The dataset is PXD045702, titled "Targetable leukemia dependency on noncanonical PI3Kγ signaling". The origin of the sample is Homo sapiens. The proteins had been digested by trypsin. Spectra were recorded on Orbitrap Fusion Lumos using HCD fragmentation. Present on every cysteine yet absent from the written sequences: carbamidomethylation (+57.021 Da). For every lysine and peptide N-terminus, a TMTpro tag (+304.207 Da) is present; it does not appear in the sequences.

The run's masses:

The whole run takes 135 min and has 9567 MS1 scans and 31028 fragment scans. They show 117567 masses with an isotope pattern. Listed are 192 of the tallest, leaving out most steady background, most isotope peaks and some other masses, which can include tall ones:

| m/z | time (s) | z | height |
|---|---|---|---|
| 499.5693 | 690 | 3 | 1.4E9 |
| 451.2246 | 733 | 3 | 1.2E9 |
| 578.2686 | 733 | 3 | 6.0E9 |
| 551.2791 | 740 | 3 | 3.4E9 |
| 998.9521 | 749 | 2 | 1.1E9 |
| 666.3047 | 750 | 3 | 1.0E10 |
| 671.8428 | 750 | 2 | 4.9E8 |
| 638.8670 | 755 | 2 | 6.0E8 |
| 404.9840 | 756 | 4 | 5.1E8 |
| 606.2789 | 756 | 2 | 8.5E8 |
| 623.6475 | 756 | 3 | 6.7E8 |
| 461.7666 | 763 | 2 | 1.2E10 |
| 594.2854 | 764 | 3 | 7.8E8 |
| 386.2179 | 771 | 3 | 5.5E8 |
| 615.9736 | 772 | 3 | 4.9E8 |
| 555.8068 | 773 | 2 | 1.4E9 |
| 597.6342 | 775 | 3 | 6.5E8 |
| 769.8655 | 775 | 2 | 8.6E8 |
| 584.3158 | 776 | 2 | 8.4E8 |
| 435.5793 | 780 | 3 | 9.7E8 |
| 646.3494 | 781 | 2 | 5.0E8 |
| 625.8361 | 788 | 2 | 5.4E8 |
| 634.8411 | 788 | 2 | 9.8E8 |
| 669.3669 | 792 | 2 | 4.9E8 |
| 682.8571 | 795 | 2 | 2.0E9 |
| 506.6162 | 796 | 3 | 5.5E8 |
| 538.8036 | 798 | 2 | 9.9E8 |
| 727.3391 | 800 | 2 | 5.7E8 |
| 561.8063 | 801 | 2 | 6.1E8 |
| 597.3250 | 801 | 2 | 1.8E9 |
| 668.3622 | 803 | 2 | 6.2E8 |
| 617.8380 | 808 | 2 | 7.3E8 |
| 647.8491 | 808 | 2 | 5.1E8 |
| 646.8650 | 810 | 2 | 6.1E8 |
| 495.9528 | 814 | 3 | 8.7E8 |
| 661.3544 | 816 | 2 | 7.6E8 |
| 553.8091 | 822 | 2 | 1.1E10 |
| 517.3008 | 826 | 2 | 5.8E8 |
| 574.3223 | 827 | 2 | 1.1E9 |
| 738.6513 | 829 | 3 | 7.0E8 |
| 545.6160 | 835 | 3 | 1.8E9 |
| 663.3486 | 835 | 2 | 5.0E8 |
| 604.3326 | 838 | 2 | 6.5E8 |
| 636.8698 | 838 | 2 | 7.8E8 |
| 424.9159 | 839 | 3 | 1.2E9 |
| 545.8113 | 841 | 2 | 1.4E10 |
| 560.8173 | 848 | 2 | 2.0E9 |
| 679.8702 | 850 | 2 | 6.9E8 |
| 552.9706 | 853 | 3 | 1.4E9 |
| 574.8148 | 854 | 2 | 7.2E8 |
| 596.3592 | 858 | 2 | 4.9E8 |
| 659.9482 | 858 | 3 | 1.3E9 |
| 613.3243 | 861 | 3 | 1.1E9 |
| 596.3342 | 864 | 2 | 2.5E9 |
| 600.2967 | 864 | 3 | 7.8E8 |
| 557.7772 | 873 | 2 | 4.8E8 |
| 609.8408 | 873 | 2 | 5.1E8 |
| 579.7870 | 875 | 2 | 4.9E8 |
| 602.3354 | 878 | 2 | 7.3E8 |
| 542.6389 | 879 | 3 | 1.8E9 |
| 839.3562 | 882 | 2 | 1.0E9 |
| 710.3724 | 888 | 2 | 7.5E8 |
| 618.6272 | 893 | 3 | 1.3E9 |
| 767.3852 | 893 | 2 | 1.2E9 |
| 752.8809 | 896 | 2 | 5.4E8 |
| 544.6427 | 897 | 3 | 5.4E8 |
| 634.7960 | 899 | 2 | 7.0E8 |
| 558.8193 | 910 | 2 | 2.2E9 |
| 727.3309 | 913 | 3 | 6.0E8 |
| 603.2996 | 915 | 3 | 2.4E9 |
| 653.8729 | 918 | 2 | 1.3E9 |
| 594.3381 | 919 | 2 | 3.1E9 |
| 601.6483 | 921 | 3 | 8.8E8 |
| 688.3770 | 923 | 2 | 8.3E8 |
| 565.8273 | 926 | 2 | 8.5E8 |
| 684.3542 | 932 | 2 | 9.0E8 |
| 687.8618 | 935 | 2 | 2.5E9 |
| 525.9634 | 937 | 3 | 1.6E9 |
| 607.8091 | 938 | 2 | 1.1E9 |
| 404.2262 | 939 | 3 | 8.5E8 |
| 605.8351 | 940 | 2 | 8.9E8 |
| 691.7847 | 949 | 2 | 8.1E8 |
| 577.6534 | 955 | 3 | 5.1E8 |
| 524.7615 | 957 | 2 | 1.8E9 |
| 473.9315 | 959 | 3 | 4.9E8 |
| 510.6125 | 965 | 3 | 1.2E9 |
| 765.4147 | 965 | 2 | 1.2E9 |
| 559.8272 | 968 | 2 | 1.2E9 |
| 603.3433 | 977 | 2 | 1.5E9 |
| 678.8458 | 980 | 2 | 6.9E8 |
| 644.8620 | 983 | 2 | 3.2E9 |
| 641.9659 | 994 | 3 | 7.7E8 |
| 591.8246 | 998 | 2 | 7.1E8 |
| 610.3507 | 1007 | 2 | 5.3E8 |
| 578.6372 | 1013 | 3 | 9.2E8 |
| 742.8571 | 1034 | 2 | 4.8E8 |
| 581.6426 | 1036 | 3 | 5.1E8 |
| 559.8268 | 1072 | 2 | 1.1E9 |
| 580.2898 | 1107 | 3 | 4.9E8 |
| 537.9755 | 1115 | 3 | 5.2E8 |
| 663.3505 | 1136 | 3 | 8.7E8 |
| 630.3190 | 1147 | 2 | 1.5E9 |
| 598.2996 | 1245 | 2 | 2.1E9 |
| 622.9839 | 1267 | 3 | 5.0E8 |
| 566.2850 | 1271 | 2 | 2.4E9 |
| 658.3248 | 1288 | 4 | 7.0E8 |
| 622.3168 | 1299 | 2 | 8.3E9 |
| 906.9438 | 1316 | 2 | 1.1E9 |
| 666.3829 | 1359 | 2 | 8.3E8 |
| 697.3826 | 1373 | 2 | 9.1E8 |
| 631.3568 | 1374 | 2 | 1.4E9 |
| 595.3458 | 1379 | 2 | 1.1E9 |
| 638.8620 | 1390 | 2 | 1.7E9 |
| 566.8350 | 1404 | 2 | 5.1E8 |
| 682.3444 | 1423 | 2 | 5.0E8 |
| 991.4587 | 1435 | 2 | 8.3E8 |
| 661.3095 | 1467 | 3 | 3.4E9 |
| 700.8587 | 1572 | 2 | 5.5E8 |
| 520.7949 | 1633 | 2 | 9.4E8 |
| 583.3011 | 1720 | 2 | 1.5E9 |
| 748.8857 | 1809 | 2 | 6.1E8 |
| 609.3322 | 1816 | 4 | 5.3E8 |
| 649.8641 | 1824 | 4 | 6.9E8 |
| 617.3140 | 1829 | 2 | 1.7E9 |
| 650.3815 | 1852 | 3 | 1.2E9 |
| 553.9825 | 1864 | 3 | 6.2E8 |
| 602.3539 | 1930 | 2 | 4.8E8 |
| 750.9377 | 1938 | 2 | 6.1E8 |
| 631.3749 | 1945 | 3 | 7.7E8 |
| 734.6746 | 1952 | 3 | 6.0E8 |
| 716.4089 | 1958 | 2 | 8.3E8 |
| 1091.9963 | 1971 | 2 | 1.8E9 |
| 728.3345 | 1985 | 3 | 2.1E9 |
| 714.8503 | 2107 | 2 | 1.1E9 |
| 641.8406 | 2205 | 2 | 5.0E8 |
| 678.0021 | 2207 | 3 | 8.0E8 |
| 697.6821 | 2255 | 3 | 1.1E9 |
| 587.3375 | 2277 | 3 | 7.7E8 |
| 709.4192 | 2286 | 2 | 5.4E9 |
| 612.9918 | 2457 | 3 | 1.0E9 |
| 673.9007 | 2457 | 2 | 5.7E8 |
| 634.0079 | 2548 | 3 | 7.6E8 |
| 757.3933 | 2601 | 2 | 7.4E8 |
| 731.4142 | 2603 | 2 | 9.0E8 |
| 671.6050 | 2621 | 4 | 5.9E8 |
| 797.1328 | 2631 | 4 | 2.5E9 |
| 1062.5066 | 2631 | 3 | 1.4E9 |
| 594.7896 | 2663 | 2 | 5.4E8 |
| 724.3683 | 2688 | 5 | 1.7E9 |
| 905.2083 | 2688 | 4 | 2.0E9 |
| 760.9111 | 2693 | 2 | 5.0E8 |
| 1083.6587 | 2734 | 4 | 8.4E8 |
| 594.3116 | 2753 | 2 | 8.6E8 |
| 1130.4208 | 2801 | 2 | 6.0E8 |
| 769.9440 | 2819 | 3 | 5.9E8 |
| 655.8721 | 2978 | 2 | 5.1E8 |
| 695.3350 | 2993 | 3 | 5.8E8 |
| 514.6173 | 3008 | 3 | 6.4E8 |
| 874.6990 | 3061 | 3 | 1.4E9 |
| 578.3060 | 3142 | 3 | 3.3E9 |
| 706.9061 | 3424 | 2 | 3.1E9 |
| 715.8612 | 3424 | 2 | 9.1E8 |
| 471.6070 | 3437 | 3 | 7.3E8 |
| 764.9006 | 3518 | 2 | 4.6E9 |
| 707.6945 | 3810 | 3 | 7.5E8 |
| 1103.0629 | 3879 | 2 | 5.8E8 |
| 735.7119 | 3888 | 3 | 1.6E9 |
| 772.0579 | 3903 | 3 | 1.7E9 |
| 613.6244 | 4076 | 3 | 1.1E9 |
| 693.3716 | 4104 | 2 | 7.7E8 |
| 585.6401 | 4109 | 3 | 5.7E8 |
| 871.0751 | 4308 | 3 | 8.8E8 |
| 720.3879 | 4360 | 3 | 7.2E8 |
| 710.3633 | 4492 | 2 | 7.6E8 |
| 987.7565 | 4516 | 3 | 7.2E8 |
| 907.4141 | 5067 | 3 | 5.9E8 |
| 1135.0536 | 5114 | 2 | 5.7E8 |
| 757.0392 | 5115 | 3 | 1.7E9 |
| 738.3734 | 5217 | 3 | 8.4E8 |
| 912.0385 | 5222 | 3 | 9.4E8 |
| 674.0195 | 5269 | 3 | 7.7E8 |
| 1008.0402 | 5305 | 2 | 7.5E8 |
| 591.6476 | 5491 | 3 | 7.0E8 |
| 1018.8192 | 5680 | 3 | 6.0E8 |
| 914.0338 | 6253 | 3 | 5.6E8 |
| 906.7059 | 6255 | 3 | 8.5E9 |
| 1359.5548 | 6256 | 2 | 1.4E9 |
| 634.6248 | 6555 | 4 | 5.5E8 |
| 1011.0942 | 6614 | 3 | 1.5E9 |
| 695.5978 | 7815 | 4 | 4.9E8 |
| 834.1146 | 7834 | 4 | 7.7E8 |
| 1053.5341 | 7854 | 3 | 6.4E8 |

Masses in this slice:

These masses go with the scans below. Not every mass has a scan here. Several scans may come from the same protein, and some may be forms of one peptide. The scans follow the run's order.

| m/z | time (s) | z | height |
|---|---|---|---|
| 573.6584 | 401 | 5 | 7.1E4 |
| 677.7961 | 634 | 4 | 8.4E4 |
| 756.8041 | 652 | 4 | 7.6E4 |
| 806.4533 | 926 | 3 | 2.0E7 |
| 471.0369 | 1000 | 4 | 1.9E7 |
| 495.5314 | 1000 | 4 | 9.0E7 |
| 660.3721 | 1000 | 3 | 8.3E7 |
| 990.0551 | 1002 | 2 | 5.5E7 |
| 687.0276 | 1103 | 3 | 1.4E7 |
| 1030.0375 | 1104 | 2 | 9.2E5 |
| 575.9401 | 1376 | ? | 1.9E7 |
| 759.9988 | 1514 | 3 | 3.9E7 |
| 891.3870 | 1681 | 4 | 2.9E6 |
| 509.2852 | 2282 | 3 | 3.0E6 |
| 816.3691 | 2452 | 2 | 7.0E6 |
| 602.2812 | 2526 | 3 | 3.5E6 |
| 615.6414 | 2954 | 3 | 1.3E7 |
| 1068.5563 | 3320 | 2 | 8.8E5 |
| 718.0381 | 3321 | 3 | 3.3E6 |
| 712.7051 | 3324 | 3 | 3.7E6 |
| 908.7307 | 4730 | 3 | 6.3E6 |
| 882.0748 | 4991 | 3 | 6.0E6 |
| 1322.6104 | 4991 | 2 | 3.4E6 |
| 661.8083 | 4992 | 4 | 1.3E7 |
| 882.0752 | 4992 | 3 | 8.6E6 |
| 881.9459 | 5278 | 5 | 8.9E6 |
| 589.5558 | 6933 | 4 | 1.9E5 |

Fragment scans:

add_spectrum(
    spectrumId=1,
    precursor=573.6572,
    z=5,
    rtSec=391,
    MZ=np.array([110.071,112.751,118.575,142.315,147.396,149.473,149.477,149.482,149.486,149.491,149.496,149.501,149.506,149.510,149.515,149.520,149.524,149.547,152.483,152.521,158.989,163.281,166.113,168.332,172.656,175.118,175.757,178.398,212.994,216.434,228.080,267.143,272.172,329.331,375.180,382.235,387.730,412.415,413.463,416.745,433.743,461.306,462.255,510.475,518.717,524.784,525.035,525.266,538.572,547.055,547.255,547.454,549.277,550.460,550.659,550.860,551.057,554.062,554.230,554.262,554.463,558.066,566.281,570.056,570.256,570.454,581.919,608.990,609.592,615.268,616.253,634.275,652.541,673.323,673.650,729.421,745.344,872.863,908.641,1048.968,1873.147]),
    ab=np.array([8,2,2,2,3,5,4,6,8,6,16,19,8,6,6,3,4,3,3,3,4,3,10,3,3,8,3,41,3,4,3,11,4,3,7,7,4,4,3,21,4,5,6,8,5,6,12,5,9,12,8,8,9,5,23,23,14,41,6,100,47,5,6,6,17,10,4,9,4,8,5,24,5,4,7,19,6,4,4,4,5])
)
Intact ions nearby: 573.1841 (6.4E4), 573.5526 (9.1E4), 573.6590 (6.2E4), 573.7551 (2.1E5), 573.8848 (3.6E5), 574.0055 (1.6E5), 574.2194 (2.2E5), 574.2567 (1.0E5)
Annotation: 175.118 is y1 +R, 166.113 is y2^2 +R, 267.143 is y4^2 +SD, 375.180 is y6^2 +TD, 461.306 is b2 +VG, 729.421 is b5 +PGN, 433.743 is b6^2 +H, 462.255 is b7^2 +G, 566.281 is b15^3, 554.062 is prec-H3PO4^5, 570.056 is prec-H2O^5, 570.256 is prec-NH3^5, 110.071 is imm(H), 554.262 is prec-H3PO4^5+i, 554.463 is prec-H3PO4^5+2i, 570.454 is prec-NH3^5+i
Proposed peptide: VGPGNHGTEGSGGERHS[+79.9663]DTDSDRR (40%); VGPGNHGTEGS[+79.9663]GGERHSDTDSDRR (30%); VGPGNHGT[+79.9663]EGSGGERHSDTDSDRR (20%)
Source protein: Translocation protein SEC62 (SEC62, Q99442)

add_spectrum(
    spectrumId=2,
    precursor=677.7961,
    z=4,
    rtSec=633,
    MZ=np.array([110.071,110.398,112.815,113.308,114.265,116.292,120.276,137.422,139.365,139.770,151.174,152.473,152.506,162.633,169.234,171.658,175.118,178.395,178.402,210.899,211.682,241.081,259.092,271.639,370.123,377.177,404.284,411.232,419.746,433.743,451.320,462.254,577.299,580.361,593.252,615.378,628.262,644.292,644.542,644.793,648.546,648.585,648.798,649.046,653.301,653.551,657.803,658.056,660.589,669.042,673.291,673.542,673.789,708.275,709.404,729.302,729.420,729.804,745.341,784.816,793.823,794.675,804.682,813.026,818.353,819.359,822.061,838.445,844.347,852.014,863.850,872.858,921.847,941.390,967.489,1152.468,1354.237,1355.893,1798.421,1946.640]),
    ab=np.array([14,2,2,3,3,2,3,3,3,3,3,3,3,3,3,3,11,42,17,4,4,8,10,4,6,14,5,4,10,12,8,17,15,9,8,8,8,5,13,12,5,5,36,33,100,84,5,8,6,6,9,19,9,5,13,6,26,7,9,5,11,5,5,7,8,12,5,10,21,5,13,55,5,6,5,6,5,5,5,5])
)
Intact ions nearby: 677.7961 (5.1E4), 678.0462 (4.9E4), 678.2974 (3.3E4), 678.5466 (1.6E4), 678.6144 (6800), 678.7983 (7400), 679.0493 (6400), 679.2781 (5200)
Annotation: 175.118 is y1 +R, 377.177 is y3 +SD, 593.252 is y5 +TD, 708.275 is y6 +D, 921.847 is y17^2, 660.589 is y18^3 +H, 404.284 is b1 +V, 615.378 is b4 +GPG, 729.420 is b5 +N, 433.743 is b6^2 +H, 462.254 is b7^2 +G, 577.299 is b9^2 +TE, 729.302 is y14-H3PO4^2, 793.823 is y15-H3PO4^2, 844.347 is y16-H3PO4^2, 872.858 is y17-H3PO4^2, 941.390 is y18-H3PO4^2, 653.301 is prec-H3PO4^4, 673.291 is prec-H2O^4, 673.542 is prec-NH3^4, 110.071 is imm(H), 653.551 is prec-H3PO4^4+i, 673.789 is prec-NH3^4+i, 729.804 is y14-H3PO4^2+i
Proposed peptide: VGPGNHGTEGSGGERHS[+79.9663]DTDSDR (70%); VGPGNHGTEGS[+79.9663]GGERHSDTDSDR (30%)
Source protein: Translocation protein SEC62 (SEC62, Q99442)

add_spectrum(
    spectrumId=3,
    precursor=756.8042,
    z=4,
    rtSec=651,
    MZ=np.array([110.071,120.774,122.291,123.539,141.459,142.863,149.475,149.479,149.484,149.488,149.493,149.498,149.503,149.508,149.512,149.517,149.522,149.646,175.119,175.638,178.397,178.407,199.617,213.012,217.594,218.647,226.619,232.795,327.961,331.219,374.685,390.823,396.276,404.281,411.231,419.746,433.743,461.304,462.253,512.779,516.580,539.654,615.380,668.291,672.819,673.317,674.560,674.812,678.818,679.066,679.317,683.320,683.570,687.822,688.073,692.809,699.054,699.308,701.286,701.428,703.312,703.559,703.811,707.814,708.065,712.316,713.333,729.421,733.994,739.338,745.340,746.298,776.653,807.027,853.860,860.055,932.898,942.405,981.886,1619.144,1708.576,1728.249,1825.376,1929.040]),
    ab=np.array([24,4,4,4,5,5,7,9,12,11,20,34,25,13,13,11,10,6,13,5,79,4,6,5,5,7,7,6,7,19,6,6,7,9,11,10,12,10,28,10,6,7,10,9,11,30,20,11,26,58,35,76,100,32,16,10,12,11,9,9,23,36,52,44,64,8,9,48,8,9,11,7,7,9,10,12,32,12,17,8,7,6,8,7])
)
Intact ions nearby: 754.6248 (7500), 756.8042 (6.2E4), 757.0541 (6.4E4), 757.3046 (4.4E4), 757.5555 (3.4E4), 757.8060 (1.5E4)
Annotation: 175.119 is y1 +R, 331.219 is y2 +R, 404.281 is b1 +V, 461.304 is b2 +G, 615.380 is b4 +PG, 729.421 is b5 +N, 433.743 is b6^2 +H, 462.253 is b7^2 +G, 512.779 is b8^2 +T, 701.428 is a5, 110.071 is imm(H)
Proposed peptide: VGPGNHGTEGSGGERHS[+79.9663]DT[+79.9663]DS[+79.9663]DRR (25%); VGPGNHGTEGS[+79.9663]GGERHS[+79.9663]DTDS[+79.9663]DRR (25%); VGPGNHGTEGS[+79.9663]GGERHSDT[+79.9663]DS[+79.9663]DRR (15%); VGPGNHGTEGS[+79.9663]GGERHS[+79.9663]DT[+79.9663]DSDRR (5%)
Source protein: Translocation protein SEC62 (SEC62, Q99442), if the peptide is right

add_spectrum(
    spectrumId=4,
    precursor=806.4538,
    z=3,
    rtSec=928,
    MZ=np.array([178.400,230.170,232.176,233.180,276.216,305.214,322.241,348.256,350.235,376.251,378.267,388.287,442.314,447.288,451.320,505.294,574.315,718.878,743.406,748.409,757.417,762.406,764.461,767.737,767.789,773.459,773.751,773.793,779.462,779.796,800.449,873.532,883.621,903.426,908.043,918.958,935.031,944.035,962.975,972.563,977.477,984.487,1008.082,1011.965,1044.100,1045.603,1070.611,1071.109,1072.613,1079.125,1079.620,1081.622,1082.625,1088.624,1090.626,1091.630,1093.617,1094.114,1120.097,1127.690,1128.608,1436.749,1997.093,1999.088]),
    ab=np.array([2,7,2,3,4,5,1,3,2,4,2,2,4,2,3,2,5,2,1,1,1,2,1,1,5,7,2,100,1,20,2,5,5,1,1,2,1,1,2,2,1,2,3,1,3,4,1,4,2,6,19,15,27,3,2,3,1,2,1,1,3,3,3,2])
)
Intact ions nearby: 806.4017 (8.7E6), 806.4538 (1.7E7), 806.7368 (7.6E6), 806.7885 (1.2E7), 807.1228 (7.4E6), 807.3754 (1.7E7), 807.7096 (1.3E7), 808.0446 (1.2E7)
Annotation: 451.320 is y1 +K, 883.621 is y2 +K, 442.314 is y2^2, 1127.690 is y4 +ED, 873.532 is y7^2 +GKE, 376.251 is b1 +A, 505.294 is b2 +E, 908.043 is y8-H3PO4^2, 972.563 is y9-H3PO4^2, 574.315 is b3-H3PO4, 1436.749 is b8-H3PO4, 718.878 is b8-H3PO4^2, 935.031 is b9-H3PO4^2, 348.256 is a1, 773.793 is prec-H3PO4^3, 800.449 is prec-H2O^3, 305.214 is cleaved tag
Proposed peptide: AES[+79.9663]GKEEDKK (99%)
Source protein: Translocation protein SEC62 (SEC62, Q99442)

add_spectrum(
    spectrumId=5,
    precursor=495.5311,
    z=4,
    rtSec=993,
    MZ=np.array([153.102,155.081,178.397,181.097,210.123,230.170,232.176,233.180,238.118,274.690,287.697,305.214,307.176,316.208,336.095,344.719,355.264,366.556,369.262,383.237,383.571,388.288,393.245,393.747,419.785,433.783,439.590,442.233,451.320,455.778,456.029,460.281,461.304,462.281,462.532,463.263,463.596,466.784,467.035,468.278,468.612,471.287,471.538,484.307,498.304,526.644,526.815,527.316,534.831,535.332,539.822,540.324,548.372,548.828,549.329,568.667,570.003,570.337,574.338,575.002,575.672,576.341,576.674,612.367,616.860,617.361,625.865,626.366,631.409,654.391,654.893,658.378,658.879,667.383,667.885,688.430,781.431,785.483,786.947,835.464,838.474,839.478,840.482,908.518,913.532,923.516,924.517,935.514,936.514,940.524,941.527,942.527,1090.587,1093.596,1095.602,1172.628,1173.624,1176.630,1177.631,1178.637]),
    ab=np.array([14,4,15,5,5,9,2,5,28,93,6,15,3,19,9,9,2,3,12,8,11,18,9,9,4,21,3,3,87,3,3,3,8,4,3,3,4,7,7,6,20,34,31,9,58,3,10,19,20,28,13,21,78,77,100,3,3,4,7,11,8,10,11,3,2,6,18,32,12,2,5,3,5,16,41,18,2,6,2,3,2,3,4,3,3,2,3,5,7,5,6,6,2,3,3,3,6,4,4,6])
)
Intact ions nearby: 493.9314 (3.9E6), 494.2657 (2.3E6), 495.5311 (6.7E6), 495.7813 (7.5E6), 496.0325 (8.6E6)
Annotation: 451.320 is y1 +K, 548.372 is y2 +P, 274.690 is y2^2, 442.233 is y5^2 +PGT[+79.9663], 369.262 is b1^2 +K, 433.783 is b2^2 +E, 498.304 is b3^2 +E, 548.828 is b4^2 +T, 625.865 is b6^2 +PG, 631.409 is y3-H3PO4, 316.208 is y3-H3PO4^2, 688.430 is y4-H3PO4, 344.719 is y4-H3PO4^2, 785.483 is y5-H3PO4, 393.245 is y5-H3PO4^2, 539.822 is b4-H2O^2, 616.860 is b6-H2O^2, 667.383 is b7-H3PO4^2, 155.081 is int(PG), 336.095 is int(PGT[+79.9663]), 305.214 is cleaved tag, 549.329 is b4^2+i
Proposed peptide: KEETPGT[+79.9663]PK (99%)
Source protein: Translocation protein SEC62 (SEC62, Q99442)

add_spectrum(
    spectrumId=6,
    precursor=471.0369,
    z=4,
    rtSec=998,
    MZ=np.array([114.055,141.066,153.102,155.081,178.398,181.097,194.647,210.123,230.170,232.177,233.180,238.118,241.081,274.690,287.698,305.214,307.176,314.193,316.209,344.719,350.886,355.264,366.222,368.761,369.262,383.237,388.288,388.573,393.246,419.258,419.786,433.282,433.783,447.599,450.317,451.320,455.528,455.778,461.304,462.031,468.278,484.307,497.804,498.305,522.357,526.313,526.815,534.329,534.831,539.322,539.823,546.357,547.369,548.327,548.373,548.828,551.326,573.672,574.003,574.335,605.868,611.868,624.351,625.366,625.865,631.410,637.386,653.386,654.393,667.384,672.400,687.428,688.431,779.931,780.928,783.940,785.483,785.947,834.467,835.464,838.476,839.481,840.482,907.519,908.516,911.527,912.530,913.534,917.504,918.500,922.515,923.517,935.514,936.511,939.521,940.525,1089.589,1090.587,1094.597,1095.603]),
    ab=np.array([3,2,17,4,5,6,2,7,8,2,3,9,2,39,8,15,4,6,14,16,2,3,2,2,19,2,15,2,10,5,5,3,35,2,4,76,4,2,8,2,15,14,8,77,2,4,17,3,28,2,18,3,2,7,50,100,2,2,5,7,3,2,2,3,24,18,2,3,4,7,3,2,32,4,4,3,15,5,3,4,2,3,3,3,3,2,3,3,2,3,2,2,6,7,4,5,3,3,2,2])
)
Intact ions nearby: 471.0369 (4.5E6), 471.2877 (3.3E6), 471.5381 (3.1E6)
Compared with scan 5, the neutral mass is about 97.98 Da lighter. Recurring here: that scan's b1^2, b2^2, b3^2, b4^2, b6^2, y1, y2 and y2^2. Moved by the same mass, divided by the ion's charge: scan 5's y5^2 to 393.246.
Annotation: 451.320 is y1 +K, 548.373 is y2 +P, 274.690 is y2^2, 631.410 is y3 +T[-18.0106], 316.209 is y3^2, 688.431 is y4 +G, 344.719 is y4^2, 785.483 is y5 +P, 393.246 is y5^2, 369.262 is b1^2 +K, 433.783 is b2^2 +E, 498.305 is b3^2 +E, 548.828 is b4^2 +T, 625.865 is b6^2 +PG, 667.384 is b7^2 +T[-18.0106], 539.823 is b4-H2O^2, 141.066 is int(GT[-18.0106]), 153.102 is int(T[-18.0106]P-CO), 155.081 is int(PG), 181.097 is int(T[-18.0106]P), 238.118 is int(PGT[-18.0106]), 305.214 is cleaved tag
Proposed peptide: KEETPGT[-18.0106]PK (90%)
Source protein: Translocation protein SEC62 (SEC62, Q99442)

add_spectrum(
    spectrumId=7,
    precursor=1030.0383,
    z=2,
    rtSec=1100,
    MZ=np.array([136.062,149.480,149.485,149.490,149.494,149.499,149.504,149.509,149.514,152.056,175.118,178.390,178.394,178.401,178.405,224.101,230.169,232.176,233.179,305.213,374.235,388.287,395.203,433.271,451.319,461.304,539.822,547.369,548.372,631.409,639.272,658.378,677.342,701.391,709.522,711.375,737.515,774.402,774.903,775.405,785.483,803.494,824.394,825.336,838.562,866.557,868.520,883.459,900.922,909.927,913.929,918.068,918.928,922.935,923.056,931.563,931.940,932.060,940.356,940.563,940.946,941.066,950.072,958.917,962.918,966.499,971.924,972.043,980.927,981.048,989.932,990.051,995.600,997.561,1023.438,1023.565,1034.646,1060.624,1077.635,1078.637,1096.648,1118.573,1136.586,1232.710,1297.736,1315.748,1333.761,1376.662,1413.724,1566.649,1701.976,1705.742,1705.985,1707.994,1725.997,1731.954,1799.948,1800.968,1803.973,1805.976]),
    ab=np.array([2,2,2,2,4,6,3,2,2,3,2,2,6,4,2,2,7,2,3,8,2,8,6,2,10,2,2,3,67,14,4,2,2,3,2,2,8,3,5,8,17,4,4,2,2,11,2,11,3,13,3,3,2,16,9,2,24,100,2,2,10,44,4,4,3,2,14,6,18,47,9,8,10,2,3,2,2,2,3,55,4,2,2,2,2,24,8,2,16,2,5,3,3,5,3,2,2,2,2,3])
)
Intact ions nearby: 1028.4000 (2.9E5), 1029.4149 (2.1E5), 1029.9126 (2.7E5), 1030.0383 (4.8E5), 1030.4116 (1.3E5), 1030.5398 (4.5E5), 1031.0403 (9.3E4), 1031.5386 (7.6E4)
Annotation: 451.319 is y1 +K, 548.372 is y2 +P, 883.459 is y5 +PGT[+79.9663], 737.515 is b1 +K, 866.557 is b2 +E, 995.600 is b3 +E, 631.409 is y3-H3PO4, 711.375 is y3-H2O, 785.483 is y5-H3PO4, 966.499 is y6-H3PO4, 1078.637 is b4-H3PO4, 539.822 is b4-H3PO4^2, 1232.710 is b6-H3PO4, 1413.724 is b7-H3PO4, 709.522 is a1, 838.562 is a2, 981.048 is prec-H3PO4^2, 305.213 is cleaved tag
Proposed peptide: KEET[+79.9663]PGT[+79.9663]PK (99%)
Source protein: Translocation protein SEC62 (SEC62, Q99442)

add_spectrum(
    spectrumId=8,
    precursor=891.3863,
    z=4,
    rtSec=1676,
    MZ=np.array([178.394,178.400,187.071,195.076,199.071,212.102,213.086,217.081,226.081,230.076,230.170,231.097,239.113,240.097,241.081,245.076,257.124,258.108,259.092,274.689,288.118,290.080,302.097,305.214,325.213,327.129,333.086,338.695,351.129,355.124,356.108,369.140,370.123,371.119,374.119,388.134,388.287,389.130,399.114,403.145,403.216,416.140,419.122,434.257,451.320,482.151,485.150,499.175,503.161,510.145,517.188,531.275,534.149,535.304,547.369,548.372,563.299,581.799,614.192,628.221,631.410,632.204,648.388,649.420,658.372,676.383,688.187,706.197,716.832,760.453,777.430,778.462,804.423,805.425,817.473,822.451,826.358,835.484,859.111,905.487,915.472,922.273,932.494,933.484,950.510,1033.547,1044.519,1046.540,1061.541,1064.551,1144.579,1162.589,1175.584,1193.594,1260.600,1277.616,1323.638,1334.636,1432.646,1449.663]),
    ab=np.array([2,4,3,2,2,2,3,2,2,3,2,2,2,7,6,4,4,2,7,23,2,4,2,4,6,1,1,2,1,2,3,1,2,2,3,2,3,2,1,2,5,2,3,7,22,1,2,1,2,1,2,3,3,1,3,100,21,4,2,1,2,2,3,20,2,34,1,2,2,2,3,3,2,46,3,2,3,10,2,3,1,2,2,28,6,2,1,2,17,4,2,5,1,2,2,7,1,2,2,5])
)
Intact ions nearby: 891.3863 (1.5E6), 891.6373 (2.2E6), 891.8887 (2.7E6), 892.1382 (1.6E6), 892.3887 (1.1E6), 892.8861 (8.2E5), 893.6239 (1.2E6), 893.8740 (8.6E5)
Annotation: 451.320 is y1 +K, 548.372 is y2 +P, 274.689 is y2^2, 649.420 is y3 +T, 325.213 is y3^2, 778.462 is y4 +E, 835.484 is y5 +G, 950.510 is y6 +D, 1064.551 is y7 +N, 1193.594 is y8 +E, 434.257 is b1 +E, 563.299 is b2 +E, 676.383 is b3 +L, 805.425 is b4 +E, 933.484 is b5 +Q, 1061.541 is b6 +Q, 1162.589 is b7 +T, 1277.616 is b8 +D, 1334.636 is b9 +G, 1449.663 is b10 +D, 631.410 is y3-H2O, 760.453 is y4-H2O, 817.473 is y5-H2O, 932.494 is y6-H2O, 1046.540 is y7-H2O, 1175.584 is y8-H2O, 658.372 is b3-H2O, 915.472 is b5-H2O, 1044.519 is b6-NH3, 1144.579 is b7-H2O, 1260.600 is b8-NH3, 1432.646 is b10-NH3, 535.304 is a2, 648.388 is a3, 777.430 is a4, 905.487 is a5, 1033.547 is a6, 187.071 is int(GE), 199.071 is int(TD-H2O), 213.086 is int(ET-H2O), 217.081 is int(TD), 230.076 is int(ND), 231.097 is int(ET), 240.097 is int(EQ-H2O), 241.081 is int(EE-H2O), 245.076 is int(ED), 257.124 is int(QQ), 258.108 is int(EQ), 259.092 is int(EE), 288.118 is int(GET), 290.080 is int(CE), 302.097 is int(DGE), 333.086 is int(GDC), 356.108 is int(EED-H2O), 370.123 is int(EEE-H2O), 374.119 is int(EED), 388.134 is int(EEE), 389.130 is int(TDGD), 403.145 is int(DGET), 416.140 is int(ENDG), 419.122 is int(CEE), 503.161 is int(EEDE), 534.149 is int(DCEE), 305.214 is cleaved tag
Proposed peptide: EELEQQTDGDCEEDEEEENDGETPK (99%)
Source protein: Translocation protein SEC62 (SEC62, Q99442)

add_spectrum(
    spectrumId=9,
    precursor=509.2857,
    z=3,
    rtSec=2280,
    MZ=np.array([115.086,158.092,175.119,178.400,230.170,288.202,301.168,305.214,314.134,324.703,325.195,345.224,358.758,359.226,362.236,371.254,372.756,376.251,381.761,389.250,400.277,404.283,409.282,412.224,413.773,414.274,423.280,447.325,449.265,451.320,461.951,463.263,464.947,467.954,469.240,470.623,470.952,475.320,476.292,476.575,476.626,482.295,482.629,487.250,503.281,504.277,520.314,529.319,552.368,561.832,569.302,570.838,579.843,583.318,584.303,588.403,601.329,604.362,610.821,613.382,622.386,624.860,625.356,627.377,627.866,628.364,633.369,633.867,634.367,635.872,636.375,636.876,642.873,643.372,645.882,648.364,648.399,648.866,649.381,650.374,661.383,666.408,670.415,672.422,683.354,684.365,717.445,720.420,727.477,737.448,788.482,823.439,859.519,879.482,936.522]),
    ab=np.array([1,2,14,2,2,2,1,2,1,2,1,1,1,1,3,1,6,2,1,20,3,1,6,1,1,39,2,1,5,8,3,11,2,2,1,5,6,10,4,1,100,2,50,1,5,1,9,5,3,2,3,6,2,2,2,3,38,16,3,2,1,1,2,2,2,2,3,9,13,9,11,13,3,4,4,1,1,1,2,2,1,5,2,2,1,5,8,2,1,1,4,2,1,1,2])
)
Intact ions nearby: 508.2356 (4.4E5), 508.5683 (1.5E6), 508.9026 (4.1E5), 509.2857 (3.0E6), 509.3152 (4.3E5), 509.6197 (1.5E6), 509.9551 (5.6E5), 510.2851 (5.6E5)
Annotation: 175.119 is y1 +R, 288.202 is y2 +I, 389.250 is y3 +T, 504.277 is y4 +D, 601.329 is y5 +P, 301.168 is y5^2, 362.236 is b1 +G, 475.320 is b2 +I, 588.403 is b3 +L, 372.756 is b4^2 +R, 463.263 is b5^2 +T[+79.9663], 569.302 is b7^2 +PD, 158.092 is y1-NH3, 487.250 is y4-NH3, 583.318 is y5-H2O, 584.303 is y5-NH3, 684.365 is y6-H3PO4, 727.477 is b4-NH3, 414.274 is b5-H3PO4^2, 520.314 is b7-H3PO4^2, 570.838 is b8-H3PO4^2, 610.821 is b8-H2O^2, 627.377 is b9-H3PO4^2, 447.325 is a2, 476.626 is prec-H3PO4^3, 503.281 is prec-H2O^3, 314.134 is int(PDT), 305.214 is cleaved tag
Proposed peptide: GILRT[+79.9663]PDTIR (99%)
Source protein: Clathrin heavy chain 1 (CLTC, Q00610)

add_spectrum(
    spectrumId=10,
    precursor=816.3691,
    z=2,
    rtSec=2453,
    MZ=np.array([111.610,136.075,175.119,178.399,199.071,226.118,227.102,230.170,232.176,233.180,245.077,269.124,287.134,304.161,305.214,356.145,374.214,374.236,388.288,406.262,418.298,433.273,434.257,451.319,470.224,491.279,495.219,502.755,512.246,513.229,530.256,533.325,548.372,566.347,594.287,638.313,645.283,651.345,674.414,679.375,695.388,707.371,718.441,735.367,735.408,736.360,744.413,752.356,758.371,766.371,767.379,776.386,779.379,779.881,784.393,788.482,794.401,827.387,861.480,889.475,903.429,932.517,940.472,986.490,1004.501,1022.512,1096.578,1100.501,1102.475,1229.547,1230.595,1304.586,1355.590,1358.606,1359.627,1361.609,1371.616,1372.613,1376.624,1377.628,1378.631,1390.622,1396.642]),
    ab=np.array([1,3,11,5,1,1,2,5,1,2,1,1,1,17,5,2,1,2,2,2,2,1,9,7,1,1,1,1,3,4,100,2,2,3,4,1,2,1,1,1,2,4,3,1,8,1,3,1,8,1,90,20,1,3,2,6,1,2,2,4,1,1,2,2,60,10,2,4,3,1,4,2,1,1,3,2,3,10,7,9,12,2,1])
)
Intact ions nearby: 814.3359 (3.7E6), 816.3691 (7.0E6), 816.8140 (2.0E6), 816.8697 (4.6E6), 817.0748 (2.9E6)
Annotation: 175.119 is y1 +R, 304.161 is y2 +E, 530.256 is y4 +PE, 645.283 is y5 +D, 758.371 is y6 +L, 434.257 is b1 +E, 594.287 is b2 +C, 707.371 is b3 +L, 1102.475 is b6 +S[+79.9663]LD, 287.134 is y2-NH3, 512.246 is y4-H2O, 513.229 is y4-NH3, 827.387 is y7-H3PO4, 940.472 is y8-H3PO4, 1100.501 is y9-H3PO4, 776.386 is b4-H3PO4, 889.475 is b5-H3PO4, 1004.501 is b6-H3PO4, 1230.595 is b8-H3PO4, 406.262 is a1, 679.375 is a3, 767.379 is prec-H3PO4^2, 227.102 is int(PE), 356.145 is int(PEE), 305.214 is cleaved tag
Proposed peptide: ECLS[+79.9663]LDPEER (99%)
Source protein: Isoform 2 of Nuclear receptor coactivator 7 (NCOA7, Q8NI08-2) (or a close relative)

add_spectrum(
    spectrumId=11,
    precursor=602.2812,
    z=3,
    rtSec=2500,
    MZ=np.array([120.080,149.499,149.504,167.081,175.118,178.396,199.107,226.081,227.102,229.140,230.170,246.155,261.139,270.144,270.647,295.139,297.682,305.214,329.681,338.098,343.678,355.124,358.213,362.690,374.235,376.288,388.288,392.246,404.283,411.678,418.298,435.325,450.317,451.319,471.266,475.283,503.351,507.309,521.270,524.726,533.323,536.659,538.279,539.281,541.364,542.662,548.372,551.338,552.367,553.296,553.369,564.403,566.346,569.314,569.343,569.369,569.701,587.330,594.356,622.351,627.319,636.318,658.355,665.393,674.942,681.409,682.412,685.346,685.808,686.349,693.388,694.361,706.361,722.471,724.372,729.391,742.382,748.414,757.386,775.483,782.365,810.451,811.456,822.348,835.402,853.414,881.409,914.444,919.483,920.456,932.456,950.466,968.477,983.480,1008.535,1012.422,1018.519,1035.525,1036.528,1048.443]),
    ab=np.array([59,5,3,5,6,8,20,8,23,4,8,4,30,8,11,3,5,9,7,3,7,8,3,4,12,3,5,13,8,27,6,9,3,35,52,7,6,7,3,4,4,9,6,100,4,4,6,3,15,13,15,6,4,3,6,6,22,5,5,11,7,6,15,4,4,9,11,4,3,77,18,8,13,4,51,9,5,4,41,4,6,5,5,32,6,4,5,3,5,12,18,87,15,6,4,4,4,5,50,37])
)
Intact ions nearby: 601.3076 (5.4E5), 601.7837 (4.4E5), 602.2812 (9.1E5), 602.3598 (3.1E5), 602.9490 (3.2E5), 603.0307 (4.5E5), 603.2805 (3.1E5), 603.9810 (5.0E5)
Annotation: 175.118 is y1 +R, 246.155 is y2 +A, 471.266 is y5 +PGA, 822.348 is y8 +PSS[+79.9663], 411.678 is y8^2, 1048.443 is y10 +PE, 524.726 is y10^2, 392.246 is b1 +S, 539.281 is b2 +M[+15.9949], 686.349 is b3 +F, 757.386 is b4 +A, 983.480 is b6 +PE, 270.647 is y6-H3PO4^2, 627.319 is y7-H3PO4, 724.372 is y8-H3PO4, 362.690 is y8-H3PO4^2, 853.414 is y9-H3PO4, 950.466 is y10-H3PO4, 475.283 is b2-CH4SO, 521.270 is b2-H2O, 622.351 is b3-CH4SO, 693.388 is b4-CH4SO, 919.483 is b6-CH4SO, 658.355 is a3, 729.391 is a4, 199.107 is int(PE-CO), 227.102 is int(PE), 120.080 is imm(F), 305.214 is cleaved tag
Proposed peptide: SM[+15.9949]FAPEPSS[+79.9663]PGAAR (95%)
Source protein: GTP-binding protein 1 (GTPBP1, O00178)

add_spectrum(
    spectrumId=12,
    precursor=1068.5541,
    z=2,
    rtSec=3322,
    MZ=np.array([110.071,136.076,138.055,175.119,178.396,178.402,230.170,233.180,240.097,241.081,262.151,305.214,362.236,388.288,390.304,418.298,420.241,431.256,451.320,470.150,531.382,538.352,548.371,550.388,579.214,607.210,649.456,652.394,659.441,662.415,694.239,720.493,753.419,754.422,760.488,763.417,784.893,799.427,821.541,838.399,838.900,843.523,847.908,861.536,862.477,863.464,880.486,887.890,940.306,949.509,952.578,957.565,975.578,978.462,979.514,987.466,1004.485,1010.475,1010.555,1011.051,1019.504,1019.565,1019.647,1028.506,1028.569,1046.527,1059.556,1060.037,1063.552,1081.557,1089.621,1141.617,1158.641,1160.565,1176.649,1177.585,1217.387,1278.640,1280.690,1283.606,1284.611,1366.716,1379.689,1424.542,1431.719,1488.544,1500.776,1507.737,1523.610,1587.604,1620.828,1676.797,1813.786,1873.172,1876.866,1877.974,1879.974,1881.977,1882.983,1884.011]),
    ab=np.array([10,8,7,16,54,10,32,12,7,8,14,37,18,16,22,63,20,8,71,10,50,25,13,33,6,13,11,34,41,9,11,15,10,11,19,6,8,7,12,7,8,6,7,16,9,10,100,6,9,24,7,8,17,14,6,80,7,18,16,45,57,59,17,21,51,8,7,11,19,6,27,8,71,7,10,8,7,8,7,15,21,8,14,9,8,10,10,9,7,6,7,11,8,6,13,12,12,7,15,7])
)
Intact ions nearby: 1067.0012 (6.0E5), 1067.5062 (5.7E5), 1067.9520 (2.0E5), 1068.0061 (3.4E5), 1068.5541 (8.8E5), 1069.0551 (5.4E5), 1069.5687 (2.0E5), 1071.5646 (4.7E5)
Annotation: 451.320 is y1 +K, 538.352 is y2 +S, 652.394 is y3 +N, 880.486 is y5 +PM, 418.298 is b1 +L, 531.382 is b2 +L, 659.441 is b3 +Q, 760.488 is b4 +T, 861.536 is b5 +T, 975.578 is b6 +N, 1089.621 is b7 +N, 862.477 is y5-H2O, 863.464 is y5-NH3, 949.509 is y6-H3PO4, 1063.552 is y7-H3PO4, 1177.585 is y8-H3PO4, 1278.640 is y9-H3PO4, 1379.689 is y10-H3PO4, 1507.737 is y11-H3PO4, 1620.828 is y12-H3PO4, 843.523 is b5-H2O, 957.565 is b6-H2O, 1158.641 is b8-H3PO4, 1500.776 is b11-H3PO4, 390.304 is a1, 1019.565 is prec-H3PO4^2, 1059.556 is prec-H2O^2, 1060.037 is prec-NH3^2, 305.214 is cleaved tag
Proposed peptide: LLQTTNNS[+79.9663]PMNSK (99%)
Source protein: GTP-binding protein 1 (GTPBP1, O00178)

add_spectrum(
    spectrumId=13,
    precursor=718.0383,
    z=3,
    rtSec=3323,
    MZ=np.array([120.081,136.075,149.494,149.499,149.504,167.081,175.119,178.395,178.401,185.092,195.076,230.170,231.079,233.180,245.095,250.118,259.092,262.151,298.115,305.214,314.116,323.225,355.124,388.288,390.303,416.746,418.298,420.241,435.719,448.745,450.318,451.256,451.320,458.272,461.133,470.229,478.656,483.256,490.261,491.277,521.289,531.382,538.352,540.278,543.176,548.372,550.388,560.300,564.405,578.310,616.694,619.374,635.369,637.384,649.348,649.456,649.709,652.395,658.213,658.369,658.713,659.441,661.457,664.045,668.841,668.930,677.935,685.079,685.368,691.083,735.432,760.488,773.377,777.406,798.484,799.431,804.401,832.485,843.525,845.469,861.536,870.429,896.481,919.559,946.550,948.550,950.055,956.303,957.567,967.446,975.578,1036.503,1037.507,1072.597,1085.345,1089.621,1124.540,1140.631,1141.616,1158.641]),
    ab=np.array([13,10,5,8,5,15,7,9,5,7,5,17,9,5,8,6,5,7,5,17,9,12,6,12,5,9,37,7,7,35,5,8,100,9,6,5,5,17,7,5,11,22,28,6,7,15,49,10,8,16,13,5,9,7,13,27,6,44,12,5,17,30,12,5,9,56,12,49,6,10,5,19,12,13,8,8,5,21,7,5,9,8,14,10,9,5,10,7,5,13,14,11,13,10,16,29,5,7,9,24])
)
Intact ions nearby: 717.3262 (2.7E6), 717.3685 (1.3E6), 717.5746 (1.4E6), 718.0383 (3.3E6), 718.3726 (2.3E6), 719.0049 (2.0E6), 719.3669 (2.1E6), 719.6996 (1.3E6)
Compared with scan 12, the neutral mass is about 16.00 Da heavier. The peaks in common include that scan's b3, b4, b5, b6, b7, y1, y2 and y3. Moved by the same mass: scan 12's y5 to 896.481.
Annotation: 451.320 is y1 +K, 538.352 is y2 +S, 652.395 is y3 +N, 799.431 is y4 +M[+15.9949], 896.481 is y5 +P, 448.745 is y5^2, 418.298 is b1 +L, 531.382 is b2 +L, 659.441 is b3 +Q, 760.488 is b4 +T, 861.536 is b5 +T, 975.578 is b6 +N, 1089.621 is b7 +N, 635.369 is y3-NH3, 735.432 is y4-CH4SO, 832.485 is y5-CH4SO, 416.746 is y5-CH4SO^2, 483.256 is y6-H3PO4^2, 540.278 is y7-H3PO4^2, 843.525 is b5-H2O, 957.567 is b6-H2O, 1072.597 is b7-NH3, 1158.641 is b8-H3PO4, 390.303 is a1, 305.214 is cleaved tag
Proposed peptide: LLQTTNNS[+79.9663]PM[+15.9949]NSK (99%)
Source protein: GTP-binding protein 1 (GTPBP1, O00178)

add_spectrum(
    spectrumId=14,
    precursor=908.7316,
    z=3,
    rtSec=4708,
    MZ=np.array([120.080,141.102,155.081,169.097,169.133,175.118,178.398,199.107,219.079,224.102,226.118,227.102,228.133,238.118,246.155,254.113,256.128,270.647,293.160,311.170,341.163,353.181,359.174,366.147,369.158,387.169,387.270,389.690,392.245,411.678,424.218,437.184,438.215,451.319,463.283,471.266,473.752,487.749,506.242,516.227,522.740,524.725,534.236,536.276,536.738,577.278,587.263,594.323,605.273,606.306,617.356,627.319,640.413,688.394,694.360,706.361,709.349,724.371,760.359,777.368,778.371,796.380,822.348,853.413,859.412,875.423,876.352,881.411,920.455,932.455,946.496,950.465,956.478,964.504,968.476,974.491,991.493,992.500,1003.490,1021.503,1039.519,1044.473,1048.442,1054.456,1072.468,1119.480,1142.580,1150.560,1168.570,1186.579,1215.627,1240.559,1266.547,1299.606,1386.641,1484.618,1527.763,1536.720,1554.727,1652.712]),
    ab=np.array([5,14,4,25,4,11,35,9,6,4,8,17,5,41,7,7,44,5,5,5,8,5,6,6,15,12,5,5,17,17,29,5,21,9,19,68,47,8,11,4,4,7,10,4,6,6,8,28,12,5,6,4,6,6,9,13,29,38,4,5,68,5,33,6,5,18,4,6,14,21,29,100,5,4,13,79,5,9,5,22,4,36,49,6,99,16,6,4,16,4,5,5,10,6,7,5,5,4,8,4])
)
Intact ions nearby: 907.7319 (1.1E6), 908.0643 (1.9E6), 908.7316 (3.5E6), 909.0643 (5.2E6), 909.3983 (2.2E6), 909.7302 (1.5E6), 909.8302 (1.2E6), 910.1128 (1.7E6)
Compared with scan 11, this peptide measures about 919.35 Da heavier. Shared peaks include scan 11's b1, y1, y2, y5, y8, y8^2, y10 and y10^2.
Annotation: 175.118 is y1 +R, 246.155 is y2 +A, 471.266 is y5 +PGA, 822.348 is y8 +PSS[+79.9663], 411.678 is y8^2, 1048.442 is y10 +PE, 524.725 is y10^2, 1119.480 is y11 +A, 1266.547 is y12 +F, 1484.618 is y14 +SM, 1652.712 is y16 +PA, 392.245 is b1 +S, 463.283 is b2 +A, 594.323 is b3 +M, 709.349 is b4 +D, 876.352 is b5 +S[+79.9663], 1072.468 is b7 +PV, 1240.559 is b9 +PA, 270.647 is y6-H3PO4^2, 627.319 is y7-H3PO4, 724.371 is y8-H3PO4, 853.413 is y9-H3PO4, 950.465 is y10-H3PO4, 1021.503 is y11-H3PO4, 1168.570 is y12-H3PO4, 1299.606 is y13-H3PO4, 1386.641 is y14-H3PO4, 1554.727 is y16-H3PO4, 778.371 is b5-H3PO4, 875.423 is b6-H3PO4, 974.491 is b7-H3PO4, 1054.456 is b7-H2O, 1142.580 is b9-H3PO4, 1044.473 is a7, 141.102 is int(PA-CO), 155.081 is int(PG), 169.097 is int(PA), 199.107 is int(PE-CO), 219.079 is int(SM), 226.118 is int(PGA), 227.102 is int(PE), 238.118 is int(PAS-H2O), 256.128 is int(PAS), 366.147 is int(SMF), 387.169 is int(PASM), 437.184 is int(ASMF), 534.236 is int(PASMF), 605.273 is int(PASMFA), 120.080 is imm(F)
Proposed peptide: SAMDS[+79.9663]PVPASMFAPEPSS[+79.9663]PGAAR (90%); SAMDS[+79.9663]PVPASMFAPEPS[+79.9663]SPGAAR (10%)
Source protein: GTP-binding protein 1 (GTPBP1, O00178)

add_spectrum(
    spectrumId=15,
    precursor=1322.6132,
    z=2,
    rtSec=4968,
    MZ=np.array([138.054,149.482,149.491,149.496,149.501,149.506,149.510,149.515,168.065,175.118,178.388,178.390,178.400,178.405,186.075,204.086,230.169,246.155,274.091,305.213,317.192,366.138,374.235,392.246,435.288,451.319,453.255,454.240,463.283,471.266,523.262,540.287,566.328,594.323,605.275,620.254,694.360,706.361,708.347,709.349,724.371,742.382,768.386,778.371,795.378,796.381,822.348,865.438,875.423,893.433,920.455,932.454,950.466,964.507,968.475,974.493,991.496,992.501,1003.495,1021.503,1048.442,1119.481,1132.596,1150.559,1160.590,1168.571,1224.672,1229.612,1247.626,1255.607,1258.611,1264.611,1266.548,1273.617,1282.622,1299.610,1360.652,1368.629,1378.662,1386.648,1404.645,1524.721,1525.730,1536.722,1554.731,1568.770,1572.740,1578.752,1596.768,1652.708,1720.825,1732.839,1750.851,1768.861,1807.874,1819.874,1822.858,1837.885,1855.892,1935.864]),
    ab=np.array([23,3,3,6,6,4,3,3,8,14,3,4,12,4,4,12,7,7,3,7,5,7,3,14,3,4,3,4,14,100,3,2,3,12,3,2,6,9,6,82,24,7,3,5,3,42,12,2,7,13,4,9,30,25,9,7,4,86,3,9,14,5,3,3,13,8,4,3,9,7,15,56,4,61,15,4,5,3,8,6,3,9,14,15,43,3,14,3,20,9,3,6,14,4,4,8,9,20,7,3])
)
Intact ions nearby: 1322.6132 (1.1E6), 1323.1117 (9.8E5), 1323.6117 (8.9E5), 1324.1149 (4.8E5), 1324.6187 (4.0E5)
Against scan 14, the neutral mass is about 79.96 Da lighter. Recurring here: scan 14's y1, y2, y5, y8, y10, y11, y12 and y16. Shifted by that mass: that scan's b5 to 796.381, b7 to 992.501, b9 to 1160.590.
Annotation: 175.118 is y1 +R, 246.155 is y2 +A, 317.192 is y3 +A, 471.266 is y5 +PG, 822.348 is y8 +PSS[+79.9663], 1048.442 is y10 +PE, 1119.481 is y11 +A, 1266.548 is y12 +F, 1652.708 is y16, 1935.864 is y19 +SPV, 392.246 is b1 +S, 463.283 is b2 +A, 594.323 is b3 +M, 709.349 is b4 +D, 796.381 is b5 +S, 893.433 is b6 +P, 992.501 is b7 +V, 1160.590 is b9 +PA, 1247.626 is b10 +S, 1378.662 is b11 +M, 1525.730 is b12 +F, 1596.768 is b13 +A, 1822.858 is b15 +PE, 454.240 is y5-NH3, 540.287 is y6-H3PO4, 620.254 is y6-H2O, 724.371 is y8-H3PO4, 950.466 is y10-H3PO4, 1021.503 is y11-H3PO4, 1168.571 is y12-H3PO4, 1299.610 is y13-H3PO4, 1386.648 is y14-H3PO4, 1554.731 is y16-H3PO4, 1750.851 is y18-H3PO4, 1837.885 is y19-H3PO4, 778.371 is b5-H2O, 875.423 is b6-H2O, 974.493 is b7-H2O, 1229.612 is b10-H2O, 1360.652 is b11-H2O, 1578.752 is b13-H2O, 435.288 is a2, 566.328 is a3, 768.386 is a5, 865.438 is a6, 964.507 is a7, 1132.596 is a9, 1568.770 is a13, 1273.617 is prec-H3PO4^2, 605.275 is int(PASMFA), 305.213 is cleaved tag
Proposed peptide: SAMDSPVPASMFAPEPSS[+79.9663]PGAAR (98%)
Source protein: GTP-binding protein 1 (GTPBP1, O00178)

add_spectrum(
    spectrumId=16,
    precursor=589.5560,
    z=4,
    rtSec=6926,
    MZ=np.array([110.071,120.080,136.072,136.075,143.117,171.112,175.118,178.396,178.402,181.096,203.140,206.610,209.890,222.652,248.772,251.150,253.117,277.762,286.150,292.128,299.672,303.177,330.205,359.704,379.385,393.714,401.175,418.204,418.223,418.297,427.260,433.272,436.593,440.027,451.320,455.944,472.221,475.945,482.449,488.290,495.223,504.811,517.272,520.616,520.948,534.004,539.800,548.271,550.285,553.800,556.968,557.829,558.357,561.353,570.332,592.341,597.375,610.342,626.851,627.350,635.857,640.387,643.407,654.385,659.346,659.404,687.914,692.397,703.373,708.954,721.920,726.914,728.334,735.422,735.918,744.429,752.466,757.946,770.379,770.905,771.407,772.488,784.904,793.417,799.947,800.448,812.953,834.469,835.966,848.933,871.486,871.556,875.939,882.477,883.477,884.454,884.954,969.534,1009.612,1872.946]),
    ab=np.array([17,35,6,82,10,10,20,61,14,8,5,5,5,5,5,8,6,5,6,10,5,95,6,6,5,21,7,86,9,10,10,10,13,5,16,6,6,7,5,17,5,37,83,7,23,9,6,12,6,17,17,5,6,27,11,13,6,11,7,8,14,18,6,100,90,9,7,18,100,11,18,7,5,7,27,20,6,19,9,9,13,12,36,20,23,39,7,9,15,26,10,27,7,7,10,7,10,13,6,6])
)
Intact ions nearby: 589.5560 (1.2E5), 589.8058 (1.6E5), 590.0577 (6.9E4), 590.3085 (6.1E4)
Annotation: 175.118 is y1 +R, 303.177 is y3 +GA, 418.204 is y4 +D, 517.272 is y5 +V, 659.346 is y7 +AA, 418.297 is b1 +L, 969.534 is b6, 553.800 is b7^2 +H, 610.342 is b8^2 +L, 703.373 is b10^2 +GE, 784.904 is b11^2 +Y, 848.933 is b12^2 +Q, 884.454 is b13^2 +A, 286.150 is y3-NH3, 401.175 is y4-NH3, 770.379 is y8-NH3, 884.954 is y17-H3PO4^2, 558.357 is b3-H3PO4, 659.404 is b4-H3PO4, 772.488 is b5-H3PO4, 871.556 is b6-H3PO4, 504.811 is b7-H3PO4^2, 561.353 is b8-H3PO4^2, 654.385 is b10-H3PO4^2, 735.918 is b11-H3PO4^2, 799.947 is b12-H3PO4^2, 875.939 is b13-NH3^2, 143.117 is int(LG-CO), 171.112 is int(LG), 251.150 is int(HL), 292.128 is int(YQ), 110.071 is imm(H), 136.075 is imm(Y), 800.448 is b12-H3PO4^2+i
Proposed peptide: LAS[+79.9663]TLVHLGEYQAAVDGAR (85%); LAST[+79.9663]LVHLGEYQAAVDGAR (15%)
Source protein: Clathrin heavy chain 1 (CLTC, Q00610)

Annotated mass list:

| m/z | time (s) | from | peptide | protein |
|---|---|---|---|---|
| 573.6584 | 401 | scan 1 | VGPGNHGTEGSGGERHS[+79.9663]DTDSDRR (site uncertain) | SEC62 |
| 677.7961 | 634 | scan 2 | VGPGNHGTEGSGGERHS[+79.9663]DTDSDR (site uncertain) | SEC62 |
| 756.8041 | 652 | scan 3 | VGPGNHGTEGSGGERHS[+79.9663]DT[+79.9663]DS[+79.9663]DRR (only a guess) | SEC62, if the peptide is right |
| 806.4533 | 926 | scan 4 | AES[+79.9663]GKEEDKK | SEC62 |
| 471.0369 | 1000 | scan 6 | KEETPGT[-18.0106]PK | SEC62 |
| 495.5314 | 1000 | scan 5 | KEETPGT[+79.9663]PK | SEC62 |
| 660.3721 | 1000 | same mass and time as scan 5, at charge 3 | KEETPGT[+79.9663]PK | SEC62 |
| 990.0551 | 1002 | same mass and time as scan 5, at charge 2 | KEETPGT[+79.9663]PK | SEC62 |
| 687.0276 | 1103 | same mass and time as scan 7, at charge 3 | KEET[+79.9663]PGT[+79.9663]PK | SEC62 |
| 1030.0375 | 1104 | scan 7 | KEET[+79.9663]PGT[+79.9663]PK | SEC62 |
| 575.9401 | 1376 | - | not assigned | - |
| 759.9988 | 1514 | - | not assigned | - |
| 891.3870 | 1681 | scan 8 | EELEQQTDGDCEEDEEEENDGETPK | SEC62 |
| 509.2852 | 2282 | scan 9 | GILRT[+79.9663]PDTIR | CLTC |
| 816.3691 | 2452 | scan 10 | ECLS[+79.9663]LDPEER | NCOA7 (or a close relative) |
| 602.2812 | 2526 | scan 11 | SM[+15.9949]FAPEPSS[+79.9663]PGAAR | GTPBP1 |
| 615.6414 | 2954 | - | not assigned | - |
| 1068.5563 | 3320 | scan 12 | LLQTTNNS[+79.9663]PMNSK | GTPBP1 |
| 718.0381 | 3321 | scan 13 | LLQTTNNS[+79.9663]PM[+15.9949]NSK | GTPBP1 |
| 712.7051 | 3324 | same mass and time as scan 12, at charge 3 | LLQTTNNS[+79.9663]PMNSK | GTPBP1 |
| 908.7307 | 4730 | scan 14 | SAMDS[+79.9663]PVPASMFAPEPSS[+79.9663]PGAAR (site uncertain) | GTPBP1 |
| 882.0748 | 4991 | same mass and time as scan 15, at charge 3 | SAMDSPVPASMFAPEPSS[+79.9663]PGAAR | GTPBP1 |
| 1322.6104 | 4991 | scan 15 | SAMDSPVPASMFAPEPSS[+79.9663]PGAAR | GTPBP1 |
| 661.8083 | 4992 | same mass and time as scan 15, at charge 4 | SAMDSPVPASMFAPEPSS[+79.9663]PGAAR | GTPBP1 |
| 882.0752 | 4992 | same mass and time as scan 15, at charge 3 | SAMDSPVPASMFAPEPSS[+79.9663]PGAAR | GTPBP1 |
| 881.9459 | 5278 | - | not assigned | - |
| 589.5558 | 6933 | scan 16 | LAS[+79.9663]TLVHLGEYQAAVDGAR (site uncertain) | CLTC |

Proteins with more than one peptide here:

- Scans 1, 2, 4, 5, 6, 7 and 8: 5 peptides of Translocation protein SEC62 (SEC62, Q99442). These scans cover residues 115-124, 152-160, 325-348 and 369-393 of its 399 residues. Scan 3 may belong here too.
- Scans 9 and 16: 2 peptides of Clathrin heavy chain 1 (CLTC, Q00610). These scans cover residues 390-399 and 1227-1245 of its 1675 residues.
- Scans 11, 12, 13, 14 and 15: 3 peptides of GTP-binding protein 1 (GTPBP1, O00178). These scans cover residues 8-30 and 573-585 of its 669 residues.